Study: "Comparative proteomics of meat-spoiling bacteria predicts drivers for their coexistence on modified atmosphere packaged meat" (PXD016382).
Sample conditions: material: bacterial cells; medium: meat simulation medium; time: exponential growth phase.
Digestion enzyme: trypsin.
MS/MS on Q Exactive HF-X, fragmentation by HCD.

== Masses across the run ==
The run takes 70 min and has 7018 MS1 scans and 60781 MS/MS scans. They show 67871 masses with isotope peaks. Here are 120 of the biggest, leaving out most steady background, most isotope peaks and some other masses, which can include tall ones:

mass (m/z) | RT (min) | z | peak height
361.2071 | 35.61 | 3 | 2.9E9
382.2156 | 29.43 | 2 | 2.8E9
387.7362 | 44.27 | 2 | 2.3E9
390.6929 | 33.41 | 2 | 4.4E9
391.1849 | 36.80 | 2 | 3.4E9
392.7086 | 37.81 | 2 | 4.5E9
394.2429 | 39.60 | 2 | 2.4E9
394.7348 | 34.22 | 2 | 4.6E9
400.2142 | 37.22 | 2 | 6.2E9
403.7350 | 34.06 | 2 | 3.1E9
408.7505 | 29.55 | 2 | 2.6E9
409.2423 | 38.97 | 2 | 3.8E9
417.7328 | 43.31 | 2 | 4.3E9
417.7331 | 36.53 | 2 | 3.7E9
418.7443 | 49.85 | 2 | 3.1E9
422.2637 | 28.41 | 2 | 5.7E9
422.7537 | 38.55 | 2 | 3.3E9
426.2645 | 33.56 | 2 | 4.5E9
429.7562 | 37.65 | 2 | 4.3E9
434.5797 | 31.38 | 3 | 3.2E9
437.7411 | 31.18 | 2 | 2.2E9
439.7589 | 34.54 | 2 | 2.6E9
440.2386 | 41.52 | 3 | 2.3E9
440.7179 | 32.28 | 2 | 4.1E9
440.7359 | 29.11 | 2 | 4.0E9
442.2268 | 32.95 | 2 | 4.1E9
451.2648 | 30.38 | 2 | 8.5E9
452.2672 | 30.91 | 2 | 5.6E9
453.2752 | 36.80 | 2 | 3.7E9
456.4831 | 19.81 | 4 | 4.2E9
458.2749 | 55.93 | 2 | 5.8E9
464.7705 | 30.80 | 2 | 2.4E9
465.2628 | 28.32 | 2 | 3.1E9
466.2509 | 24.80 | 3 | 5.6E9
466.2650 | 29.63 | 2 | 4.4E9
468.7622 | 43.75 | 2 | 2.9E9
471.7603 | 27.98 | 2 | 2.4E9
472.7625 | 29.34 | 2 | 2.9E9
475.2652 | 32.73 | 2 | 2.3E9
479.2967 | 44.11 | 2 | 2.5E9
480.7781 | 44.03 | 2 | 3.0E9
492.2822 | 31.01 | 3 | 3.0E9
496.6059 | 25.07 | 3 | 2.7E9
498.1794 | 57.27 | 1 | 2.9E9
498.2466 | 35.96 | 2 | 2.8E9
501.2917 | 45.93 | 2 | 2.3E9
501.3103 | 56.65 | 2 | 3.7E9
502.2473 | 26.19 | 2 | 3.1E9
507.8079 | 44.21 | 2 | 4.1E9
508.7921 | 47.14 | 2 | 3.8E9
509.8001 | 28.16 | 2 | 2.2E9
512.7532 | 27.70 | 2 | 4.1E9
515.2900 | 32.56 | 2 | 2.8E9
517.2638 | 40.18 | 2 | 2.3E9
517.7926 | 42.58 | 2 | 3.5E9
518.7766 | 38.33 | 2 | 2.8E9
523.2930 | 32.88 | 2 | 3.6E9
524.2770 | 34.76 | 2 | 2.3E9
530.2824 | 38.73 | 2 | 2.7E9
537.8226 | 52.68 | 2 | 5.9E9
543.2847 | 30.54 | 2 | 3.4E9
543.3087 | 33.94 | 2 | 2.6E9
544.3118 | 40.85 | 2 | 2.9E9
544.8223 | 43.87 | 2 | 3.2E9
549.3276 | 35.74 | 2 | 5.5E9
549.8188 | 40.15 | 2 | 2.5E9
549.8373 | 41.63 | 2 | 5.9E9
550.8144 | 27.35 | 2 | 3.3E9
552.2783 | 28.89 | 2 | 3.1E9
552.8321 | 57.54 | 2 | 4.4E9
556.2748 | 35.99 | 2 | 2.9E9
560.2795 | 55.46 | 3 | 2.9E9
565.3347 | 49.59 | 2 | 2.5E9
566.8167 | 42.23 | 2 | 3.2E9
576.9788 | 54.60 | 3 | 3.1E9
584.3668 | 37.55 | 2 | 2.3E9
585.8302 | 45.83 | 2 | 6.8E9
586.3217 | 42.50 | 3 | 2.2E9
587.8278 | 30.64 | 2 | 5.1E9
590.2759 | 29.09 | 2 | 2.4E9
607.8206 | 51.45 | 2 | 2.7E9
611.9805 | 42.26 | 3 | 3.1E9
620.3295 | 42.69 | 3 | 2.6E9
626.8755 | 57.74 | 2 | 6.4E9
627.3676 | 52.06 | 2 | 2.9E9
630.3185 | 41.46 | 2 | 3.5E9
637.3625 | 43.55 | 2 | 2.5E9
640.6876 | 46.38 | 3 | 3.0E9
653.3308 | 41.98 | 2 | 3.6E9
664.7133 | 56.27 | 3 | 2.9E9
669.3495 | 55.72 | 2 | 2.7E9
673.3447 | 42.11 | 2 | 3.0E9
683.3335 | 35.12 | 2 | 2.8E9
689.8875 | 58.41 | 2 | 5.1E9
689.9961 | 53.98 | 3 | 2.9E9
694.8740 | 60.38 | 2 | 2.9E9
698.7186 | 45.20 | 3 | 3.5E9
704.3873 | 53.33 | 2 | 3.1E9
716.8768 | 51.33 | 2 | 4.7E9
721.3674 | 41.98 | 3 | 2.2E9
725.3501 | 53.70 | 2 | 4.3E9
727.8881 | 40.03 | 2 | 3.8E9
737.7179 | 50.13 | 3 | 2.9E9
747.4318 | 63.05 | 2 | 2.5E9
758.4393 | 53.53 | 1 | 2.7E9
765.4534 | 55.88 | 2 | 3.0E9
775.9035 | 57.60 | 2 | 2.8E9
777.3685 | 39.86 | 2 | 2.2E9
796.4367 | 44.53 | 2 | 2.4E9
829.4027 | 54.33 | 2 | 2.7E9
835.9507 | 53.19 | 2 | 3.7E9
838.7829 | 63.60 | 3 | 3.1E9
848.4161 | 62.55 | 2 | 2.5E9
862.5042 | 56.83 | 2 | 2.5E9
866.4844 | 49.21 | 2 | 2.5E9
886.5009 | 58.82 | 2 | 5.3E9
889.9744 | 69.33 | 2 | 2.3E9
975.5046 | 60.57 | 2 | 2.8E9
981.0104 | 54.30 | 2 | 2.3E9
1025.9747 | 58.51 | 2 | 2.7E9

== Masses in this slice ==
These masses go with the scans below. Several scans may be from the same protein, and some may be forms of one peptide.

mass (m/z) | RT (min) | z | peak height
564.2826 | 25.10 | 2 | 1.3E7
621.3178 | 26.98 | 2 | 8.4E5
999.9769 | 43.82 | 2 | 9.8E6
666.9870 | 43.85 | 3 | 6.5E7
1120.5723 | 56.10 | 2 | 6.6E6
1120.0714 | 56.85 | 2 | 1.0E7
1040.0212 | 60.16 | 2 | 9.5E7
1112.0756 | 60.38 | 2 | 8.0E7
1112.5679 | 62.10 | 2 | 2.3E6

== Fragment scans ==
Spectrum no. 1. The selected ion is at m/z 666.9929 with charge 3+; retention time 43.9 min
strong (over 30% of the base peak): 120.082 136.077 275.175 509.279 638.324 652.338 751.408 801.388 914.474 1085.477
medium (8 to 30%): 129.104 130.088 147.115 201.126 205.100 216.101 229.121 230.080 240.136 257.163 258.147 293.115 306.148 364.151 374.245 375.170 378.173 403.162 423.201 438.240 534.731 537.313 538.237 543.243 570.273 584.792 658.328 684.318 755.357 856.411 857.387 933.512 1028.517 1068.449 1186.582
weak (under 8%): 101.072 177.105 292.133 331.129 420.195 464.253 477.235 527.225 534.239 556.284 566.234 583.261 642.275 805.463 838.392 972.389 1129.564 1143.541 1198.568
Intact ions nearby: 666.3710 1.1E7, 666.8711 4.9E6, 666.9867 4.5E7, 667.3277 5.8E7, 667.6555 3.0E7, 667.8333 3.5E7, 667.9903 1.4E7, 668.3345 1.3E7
Assigned peaks: y1 at 147.115; y2 at 275.175; y3 at 438.240; y4 at 509.279; y5 at 638.324; y6 at 801.388; y7 at 914.474; y9 at 1143.541; b2 at 229.121; b4 at 423.201; b5 at 570.273; b6 at 684.318; b7 at 755.357; b8 at 856.411; b10 at 1085.477; b10++ at 543.243; b11 at 1198.568; y1-H2O at 129.104; y1-NH3 at 130.088; y2-H2O at 257.163; b8-H2O at 838.392; b8-NH3++ at 420.195; b10-NH3 at 1068.449; b10-H2O++ at 534.239; b10-NH3++ at 534.731; a2 at 201.126; a3 at 258.147; internal TN at 216.101; internal ND at 230.080; internal YQ at 292.133; internal YE at 293.115; internal TND at 331.129; Q immonium at 101.072; F immonium at 120.082; Y immonium at 136.077
Best match: IDGHFNATNDIYEAYQK (90%)
Protein: Bacterial archaeo-eukaryotic release factor family 6 domain-containing protein (KIJ12_08685, A0A9Q3SZV1)

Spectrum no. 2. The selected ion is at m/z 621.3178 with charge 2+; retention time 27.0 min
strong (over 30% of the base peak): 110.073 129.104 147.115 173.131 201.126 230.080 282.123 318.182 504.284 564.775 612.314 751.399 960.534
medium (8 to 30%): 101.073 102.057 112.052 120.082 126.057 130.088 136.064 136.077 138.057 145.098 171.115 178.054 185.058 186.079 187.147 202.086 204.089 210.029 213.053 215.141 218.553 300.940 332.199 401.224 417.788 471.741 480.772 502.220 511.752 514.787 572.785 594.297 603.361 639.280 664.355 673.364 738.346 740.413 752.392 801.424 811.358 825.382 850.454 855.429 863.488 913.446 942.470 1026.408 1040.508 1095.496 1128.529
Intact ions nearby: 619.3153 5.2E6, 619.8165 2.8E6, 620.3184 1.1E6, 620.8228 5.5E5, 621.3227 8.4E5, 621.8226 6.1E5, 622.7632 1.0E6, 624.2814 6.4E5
Assigned peaks: y1 at 147.115; y3 at 318.182; y5 at 504.284; y6 at 603.361; y7 at 740.413; y8 at 855.429; y9 at 942.470; y9++ at 471.741; y11 at 1128.529; y11++ at 564.775; b2 at 171.115; b5 at 502.220; b6 at 639.280; b7 at 738.346; b8 at 825.382; y1-H2O at 129.104; y1-NH3 at 130.088; p-H2O++ at 612.314; E immonium at 102.057; H immonium at 110.073
Best match: IGESN(+0.98)HVSVGNK (99%)
Protein: Bacterial archaeo-eukaryotic release factor family 6 domain-containing protein (KIJ12_08685, A0A9Q3SZV1)

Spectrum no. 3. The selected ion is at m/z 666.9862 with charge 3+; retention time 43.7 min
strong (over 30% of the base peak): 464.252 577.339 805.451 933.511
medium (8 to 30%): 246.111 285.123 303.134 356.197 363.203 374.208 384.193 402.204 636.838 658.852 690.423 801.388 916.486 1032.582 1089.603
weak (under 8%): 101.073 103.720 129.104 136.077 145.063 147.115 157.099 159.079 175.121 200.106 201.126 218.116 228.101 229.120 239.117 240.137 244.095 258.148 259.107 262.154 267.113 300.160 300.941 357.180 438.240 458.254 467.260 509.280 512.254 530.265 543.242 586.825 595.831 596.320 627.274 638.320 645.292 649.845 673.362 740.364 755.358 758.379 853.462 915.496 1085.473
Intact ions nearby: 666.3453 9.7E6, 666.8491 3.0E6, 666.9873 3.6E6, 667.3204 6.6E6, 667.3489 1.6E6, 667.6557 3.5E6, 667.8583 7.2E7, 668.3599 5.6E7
The same precursor as scan 1 and at about the same time. Recurring here: that scan's b7, b10, b10++, y1, y3, y4, y5 and y6.
Assigned peaks: y1 at 147.115; y3 at 438.240; y4 at 509.280; y5 at 638.320; y6 at 801.388; b2 at 229.120; b7 at 755.358; b10 at 1085.473; b10++ at 543.242; y1-H2O at 129.104; a2 at 201.126; a3 at 258.148; Q immonium at 101.073; Y immonium at 136.077
Best match: IDGHFNATNDIYEAYQK (90%)
Protein: Bacterial archaeo-eukaryotic release factor family 6 domain-containing protein (KIJ12_08685, A0A9Q3SZV1)
Probable co-eluting peptide: SGTGVQDLITTSR [z=2] - b2 at 145.063; y1 at 175.121; b3 at 246.111; y2 at 262.154; b4 at 303.134; y3 at 363.203; b5 at 402.204; y4 at 464.252; b6 at 530.265; y5 at 577.339; b7 at 645.292; y6 at 690.423; b8 at 758.379; y7 at 805.451; y8 at 933.511; y9 at 1032.582; y10 at 1089.603

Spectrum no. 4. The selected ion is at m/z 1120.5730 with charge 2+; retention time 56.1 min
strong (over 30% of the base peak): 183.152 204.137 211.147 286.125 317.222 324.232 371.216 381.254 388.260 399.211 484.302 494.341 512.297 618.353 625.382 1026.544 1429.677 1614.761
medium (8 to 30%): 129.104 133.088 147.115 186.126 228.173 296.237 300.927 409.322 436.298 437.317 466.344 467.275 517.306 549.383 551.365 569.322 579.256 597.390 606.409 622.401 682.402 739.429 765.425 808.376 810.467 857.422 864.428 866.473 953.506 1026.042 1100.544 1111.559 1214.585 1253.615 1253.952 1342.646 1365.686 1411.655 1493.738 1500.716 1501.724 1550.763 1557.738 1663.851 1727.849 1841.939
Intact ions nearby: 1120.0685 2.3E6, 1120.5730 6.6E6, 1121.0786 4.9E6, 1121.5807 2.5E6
Assigned peaks: y1 at 147.115; y2 at 204.137; y3 at 317.222; y4 at 388.260; y5 at 517.306; y6 at 618.353; y7 at 765.425; y8 at 866.473; y9 at 953.506; y10 at 1100.544; y11 at 1214.585; y12 at 1342.646; y13 at 1429.677; y14 at 1500.716; y15 at 1557.738; y16 at 1614.761; y17 at 1727.849; y17++ at 864.428; y20++ at 1026.042; b3 at 286.125; b4 at 399.211; b5 at 512.297; b6 at 625.382; b7 at 682.402; b8 at 739.429; b9 at 810.467; y1-H2O at 129.104; y2-H2O at 186.126; y13-CH4SO at 1365.686; y15-CH4SO at 1493.738; y16-CH4SO at 1550.763; y17-CH4SO at 1663.851; a4 at 371.216; a5 at 484.302; a6 at 597.390; p-NH3++ at 1111.559; internal PI-CO at 183.152; internal PI at 211.147; internal PII at 324.232; internal PIIL at 437.317; internal PIILG at 494.341; internal PIILGG at 551.365; y20++ iso1 at 1026.544; y14 iso1 at 1501.724
Best match: GMPIILGGASQNM(+15.99)STFTEAIGK at M+1 (99%)
Protein: Bacterial archaeo-eukaryotic release factor family 6 domain-containing protein (KIJ12_08685, A0A9Q3SZV1)

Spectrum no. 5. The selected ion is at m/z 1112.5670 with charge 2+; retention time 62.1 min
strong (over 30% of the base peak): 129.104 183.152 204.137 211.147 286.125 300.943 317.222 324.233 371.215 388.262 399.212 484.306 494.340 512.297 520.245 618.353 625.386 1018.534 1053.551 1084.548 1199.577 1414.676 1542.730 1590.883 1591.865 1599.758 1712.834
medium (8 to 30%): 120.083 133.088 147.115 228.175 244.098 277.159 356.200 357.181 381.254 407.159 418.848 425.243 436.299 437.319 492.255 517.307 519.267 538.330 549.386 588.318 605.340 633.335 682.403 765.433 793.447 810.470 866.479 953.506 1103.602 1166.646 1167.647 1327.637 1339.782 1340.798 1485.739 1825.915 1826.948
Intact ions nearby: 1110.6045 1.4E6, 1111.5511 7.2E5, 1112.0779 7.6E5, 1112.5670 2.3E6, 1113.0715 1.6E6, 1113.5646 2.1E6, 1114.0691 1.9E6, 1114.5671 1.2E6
Assigned peaks: y1 at 147.115; y2 at 204.137; y3 at 317.222; y4 at 388.262; y5 at 517.307; y6 at 618.353; y7 at 765.433; y8 at 866.479; y9 at 953.506; y10 at 1084.548; y11 at 1199.577; y12 at 1327.637; y13 at 1414.676; y15 at 1542.730; y16 at 1599.758; y17 at 1712.834; y18 at 1825.915; y20++ at 1018.534; b3 at 286.125; b4 at 399.212; b5 at 512.297; b6 at 625.386; b7 at 682.403; b9 at 810.470; y1-H2O at 129.104; a4 at 371.215; internal PI-CO at 183.152; internal PI at 211.147; internal QN(+0.98) at 244.098; internal PII at 324.233; internal PIIL at 437.319; internal PIILG at 494.340; F immonium at 120.083
Best match: GMPIILGGASQN(+0.98)MSTFTEAIGK (99%)
Protein: Bacterial archaeo-eukaryotic release factor family 6 domain-containing protein (KIJ12_08685, A0A9Q3SZV1)

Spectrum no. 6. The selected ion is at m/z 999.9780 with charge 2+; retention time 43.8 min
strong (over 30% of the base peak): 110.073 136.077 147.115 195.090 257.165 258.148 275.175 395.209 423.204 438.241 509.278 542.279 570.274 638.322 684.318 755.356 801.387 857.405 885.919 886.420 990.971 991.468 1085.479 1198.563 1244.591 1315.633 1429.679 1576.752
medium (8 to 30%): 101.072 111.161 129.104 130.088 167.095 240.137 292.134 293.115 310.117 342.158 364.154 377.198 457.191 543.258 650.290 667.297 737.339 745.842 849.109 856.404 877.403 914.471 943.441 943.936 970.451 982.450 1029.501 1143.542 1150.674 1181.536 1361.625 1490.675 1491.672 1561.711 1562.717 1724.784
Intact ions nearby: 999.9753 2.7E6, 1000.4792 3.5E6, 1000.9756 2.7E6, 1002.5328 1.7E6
Same neutral mass as scan 3, in a different charge state and at about the same time. The peaks in common include scan 3's b7, b10, y1, y3, y4, y5 and y6.
Assigned peaks: y1 at 147.115; y2 at 275.175; y3 at 438.241; y4 at 509.278; y5 at 638.322; y6 at 801.387; y7 at 914.471; y8 at 1029.501; y9 at 1143.542; y10 at 1244.591; y11 at 1315.633; y12 at 1429.679; y13 at 1576.752; y14++ at 857.405; y15++ at 885.919; y16++ at 943.441; b4 at 423.204; b5 at 570.274; b6 at 684.318; b7 at 755.356; b8 at 856.404; b9 at 970.451; b10 at 1085.479; b11 at 1198.563; b12 at 1361.625; b13 at 1490.675; b13++ at 745.842; b14 at 1561.711; b15 at 1724.784; y1-H2O at 129.104; y1-NH3 at 130.088; y2-H2O at 257.165; y15-NH3++ at 877.403; b6-NH3 at 667.297; b7-H2O at 737.339; b11-NH3 at 1181.536; a3 at 258.148; a4 at 395.209; a5 at 542.279; p-H2O++ at 990.971; p-NH3++ at 991.468; internal GH-CO at 167.095; internal GH at 195.090; internal YQ at 292.134; internal YE at 293.115; internal DGH at 310.117; internal GHF at 342.158; internal YEA at 364.154; internal DGHF at 457.191; Q immonium at 101.072; H immonium at 110.073; Y immonium at 136.077; y15++ iso1 at 886.420; y16++ iso1 at 943.936; b13 iso1 at 1491.672; b14 iso1 at 1562.717
Best match: IDGHFNATNDIYEAYQK (99%)
Protein: Bacterial archaeo-eukaryotic release factor family 6 domain-containing protein (KIJ12_08685, A0A9Q3SZV1)

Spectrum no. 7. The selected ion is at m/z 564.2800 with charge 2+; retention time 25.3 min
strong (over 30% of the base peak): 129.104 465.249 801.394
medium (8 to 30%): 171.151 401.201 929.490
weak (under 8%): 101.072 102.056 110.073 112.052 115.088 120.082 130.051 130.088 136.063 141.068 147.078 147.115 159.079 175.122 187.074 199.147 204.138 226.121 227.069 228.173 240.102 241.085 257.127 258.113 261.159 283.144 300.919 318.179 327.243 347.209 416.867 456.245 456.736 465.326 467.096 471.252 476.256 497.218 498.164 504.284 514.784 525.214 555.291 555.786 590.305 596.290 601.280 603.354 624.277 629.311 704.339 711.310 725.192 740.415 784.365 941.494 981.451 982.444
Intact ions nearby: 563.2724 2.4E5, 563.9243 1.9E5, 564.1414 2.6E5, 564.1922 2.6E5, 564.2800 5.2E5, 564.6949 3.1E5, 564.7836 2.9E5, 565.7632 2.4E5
Against scan 2, this peptide measures about 114.08 Da lighter. Shared peaks include scan 2's y1, y3, y5, y6 and y7. Moved by the same mass: that scan's b6 to 525.214 (b5 here), b7 to 624.277 (b6 here), b8 to 711.310 (b7 here).
Assigned peaks: y1 at 147.115; y2 at 261.159; y3 at 318.179; y5 at 504.284; y6 at 603.354; y7 at 740.415; y9 at 941.494; y9++ at 471.252; b2 at 187.074; b5 at 525.214; b6 at 624.277; b7 at 711.310; b10 at 981.451; y1-H2O at 129.104; y1-NH3 at 130.088; a2 at 159.079; a5 at 497.218; a6 at 596.290; E immonium at 102.056; H immonium at 110.073
Best match: GESNHVSVGNK (90%)
Protein: Bacterial archaeo-eukaryotic release factor family 6 domain-containing protein (KIJ12_08685, A0A9Q3SZV1)

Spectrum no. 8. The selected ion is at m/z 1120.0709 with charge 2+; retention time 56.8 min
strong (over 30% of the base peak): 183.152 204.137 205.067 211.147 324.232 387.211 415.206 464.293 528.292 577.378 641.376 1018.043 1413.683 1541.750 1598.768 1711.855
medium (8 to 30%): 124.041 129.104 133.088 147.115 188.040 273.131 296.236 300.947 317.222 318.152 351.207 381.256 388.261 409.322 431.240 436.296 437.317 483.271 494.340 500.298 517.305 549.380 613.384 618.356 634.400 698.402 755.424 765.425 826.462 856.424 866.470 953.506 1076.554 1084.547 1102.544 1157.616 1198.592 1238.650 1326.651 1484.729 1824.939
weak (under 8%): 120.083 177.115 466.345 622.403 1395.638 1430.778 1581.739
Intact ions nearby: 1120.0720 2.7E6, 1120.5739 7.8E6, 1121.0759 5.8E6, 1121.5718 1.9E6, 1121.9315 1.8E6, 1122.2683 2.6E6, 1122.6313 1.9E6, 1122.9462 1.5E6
Against scan 5, the neutral mass is about 15.01 Da heavier. Shared peaks include scan 5's y3, y4, y5, y6, y7, y8, y9 and y10.
Assigned peaks: y1 at 147.115; y2 at 204.137; y3 at 317.222; y4 at 388.261; y5 at 517.305; y6 at 618.356; y7 at 765.425; y8 at 866.470; y9 at 953.506; y10 at 1084.547; y11 at 1198.592; y12 at 1326.651; y13 at 1413.683; y14 at 1484.729; y15 at 1541.750; y16 at 1598.768; y17 at 1711.855; y17++ at 856.424; y18 at 1824.939; y20++ at 1018.043; b2 at 205.067; b4 at 415.206; b5 at 528.292; b6 at 641.376; b7 at 698.402; b8 at 755.424; b9 at 826.462; y1-H2O at 129.104; y16-NH3 at 1581.739; b4-CH4SO at 351.207; b5-CH4SO at 464.293; b6-CH4SO at 577.378; b7-CH4SO at 634.400; a4 at 387.211; a5 at 500.298; a6 at 613.384; internal PI-CO at 183.152; internal PI at 211.147; internal PII at 324.232; internal PIIL at 437.317; internal PIILG at 494.340; F immonium at 120.083
Best match: GM(+15.99)PIILGGASQNMSTFTEAIGK (99%)
Protein: Bacterial archaeo-eukaryotic release factor family 6 domain-containing protein (KIJ12_08685, A0A9Q3SZV1)

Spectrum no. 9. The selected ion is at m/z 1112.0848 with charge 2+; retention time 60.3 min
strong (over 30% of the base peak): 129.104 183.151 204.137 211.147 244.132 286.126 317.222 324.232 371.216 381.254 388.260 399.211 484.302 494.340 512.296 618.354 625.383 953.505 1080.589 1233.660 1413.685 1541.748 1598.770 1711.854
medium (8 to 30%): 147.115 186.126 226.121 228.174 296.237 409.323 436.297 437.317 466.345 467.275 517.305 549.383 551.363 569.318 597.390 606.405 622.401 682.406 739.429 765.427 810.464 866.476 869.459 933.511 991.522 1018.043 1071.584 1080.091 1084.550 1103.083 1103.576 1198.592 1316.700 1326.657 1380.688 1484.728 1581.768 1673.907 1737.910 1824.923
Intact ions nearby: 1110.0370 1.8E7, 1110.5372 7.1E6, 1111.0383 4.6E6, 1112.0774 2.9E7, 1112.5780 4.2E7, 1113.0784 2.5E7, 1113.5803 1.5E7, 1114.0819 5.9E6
Against scan 5, this peptide measures about 0.96 Da lighter. Recurring here: that scan's y3, y4, y5, y6, y7, y8, y9 and y10. Moved by the same mass: that scan's y11 to 1198.592, y12 to 1326.657, y13 to 1413.685, y15 to 1541.748, y16 to 1598.770.
Assigned peaks: y1 at 147.115; y2 at 204.137; y3 at 317.222; y4 at 388.260; y5 at 517.305; y6 at 618.354; y7 at 765.427; y8 at 866.476; y9 at 953.505; y10 at 1084.550; y11 at 1198.592; y12 at 1326.657; y13 at 1413.685; y14 at 1484.728; y15 at 1541.748; y16 at 1598.770; y17 at 1711.854; y20++ at 1018.043; b3 at 286.126; b4 at 399.211; b5 at 512.296; b6 at 625.383; b7 at 682.406; b8 at 739.429; b9 at 810.464; y1-H2O at 129.104; y2-H2O at 186.126; a4 at 371.216; a5 at 484.302; a6 at 597.390; internal PI-CO at 183.151; internal PI at 211.147; internal PII at 324.232; internal PIIL at 437.317; internal PIILG at 494.340; internal PIILGG at 551.363
Best match: GMPIILGGASQNMSTFTEAIGK (90%)
Protein: Bacterial archaeo-eukaryotic release factor family 6 domain-containing protein (KIJ12_08685, A0A9Q3SZV1)

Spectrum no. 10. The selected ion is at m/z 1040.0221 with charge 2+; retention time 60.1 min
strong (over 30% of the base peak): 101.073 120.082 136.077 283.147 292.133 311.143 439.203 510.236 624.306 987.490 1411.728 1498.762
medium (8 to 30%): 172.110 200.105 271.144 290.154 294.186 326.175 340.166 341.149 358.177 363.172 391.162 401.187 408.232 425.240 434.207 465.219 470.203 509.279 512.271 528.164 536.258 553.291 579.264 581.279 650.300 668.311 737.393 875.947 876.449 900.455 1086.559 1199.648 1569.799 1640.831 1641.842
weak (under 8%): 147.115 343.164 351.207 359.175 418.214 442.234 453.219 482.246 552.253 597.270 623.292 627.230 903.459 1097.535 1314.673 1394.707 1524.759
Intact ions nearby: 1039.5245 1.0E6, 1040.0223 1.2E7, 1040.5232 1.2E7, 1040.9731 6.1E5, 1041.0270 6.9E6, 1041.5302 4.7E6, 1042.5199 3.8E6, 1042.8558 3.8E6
Assigned peaks: y1 at 147.115; y2 at 294.186; y3 at 408.232; y4 at 509.279; y5 at 624.306; y6 at 737.393; y7 at 900.455; y8 at 987.490; y9 at 1086.559; y10 at 1199.648; y11 at 1314.673; y12 at 1411.728; y13 at 1498.762; y14 at 1569.799; y15 at 1640.831; b2 at 311.143; b3 at 439.203; b4 at 510.236; b5 at 581.279; b6 at 668.311; y12-NH3 at 1394.707; y16-H2O++ at 875.947; b6-H2O at 650.300; a2 at 283.147; a4 at 482.246; internal QA-CO at 172.110; internal QA at 200.105; internal QAA at 271.144; internal YQ at 292.133; internal PDI at 326.175; internal QAAS at 358.177; internal YQA at 363.172; internal YQAA at 434.207; Q immonium at 101.073; F immonium at 120.082; Y immonium at 136.077; y16-H2O++ iso1 at 876.449; y15 iso1 at 1641.842
Best match: FYQAASPDIVSYIDTNFK (99%)
Protein: Bacterial archaeo-eukaryotic release factor family 6 domain-containing protein (KIJ12_08685, A0A9Q3SZV1)

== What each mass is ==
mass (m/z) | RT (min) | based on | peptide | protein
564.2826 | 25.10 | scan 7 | GESNHVSVGNK | Bacterial archaeo-eukaryotic release factor family 6 domain-containing protein (A0A9Q3SZV1)
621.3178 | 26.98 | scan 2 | IGESN(+0.98)HVSVGNK | Bacterial archaeo-eukaryotic release factor family 6 domain-containing protein (A0A9Q3SZV1)
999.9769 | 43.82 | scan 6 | IDGHFNATNDIYEAYQK | Bacterial archaeo-eukaryotic release factor family 6 domain-containing protein (A0A9Q3SZV1)
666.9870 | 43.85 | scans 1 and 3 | IDGHFNATNDIYEAYQK | Bacterial archaeo-eukaryotic release factor family 6 domain-containing protein (A0A9Q3SZV1)
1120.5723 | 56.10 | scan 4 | GMPIILGGASQNM(+15.99)STFTEAIGK at M+1 | Bacterial archaeo-eukaryotic release factor family 6 domain-containing protein (A0A9Q3SZV1)
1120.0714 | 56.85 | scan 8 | GM(+15.99)PIILGGASQNMSTFTEAIGK | Bacterial archaeo-eukaryotic release factor family 6 domain-containing protein (A0A9Q3SZV1)
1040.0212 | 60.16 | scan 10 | FYQAASPDIVSYIDTNFK | Bacterial archaeo-eukaryotic release factor family 6 domain-containing protein (A0A9Q3SZV1)
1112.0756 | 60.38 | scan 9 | GMPIILGGASQNMSTFTEAIGK | Bacterial archaeo-eukaryotic release factor family 6 domain-containing protein (A0A9Q3SZV1)
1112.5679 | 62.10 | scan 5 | GMPIILGGASQN(+0.98)MSTFTEAIGK | Bacterial archaeo-eukaryotic release factor family 6 domain-containing protein (A0A9Q3SZV1)

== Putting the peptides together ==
- Scans 1, 2, 3, 4, 5, 6, 7, 8, 9 and 10: 5 peptides of Bacterial archaeo-eukaryotic release factor family 6 domain-containing protein (KIJ12_08685, A0A9Q3SZV1). These scans cover residues 161-172, 193-232 and 243-259 of its 262 residues.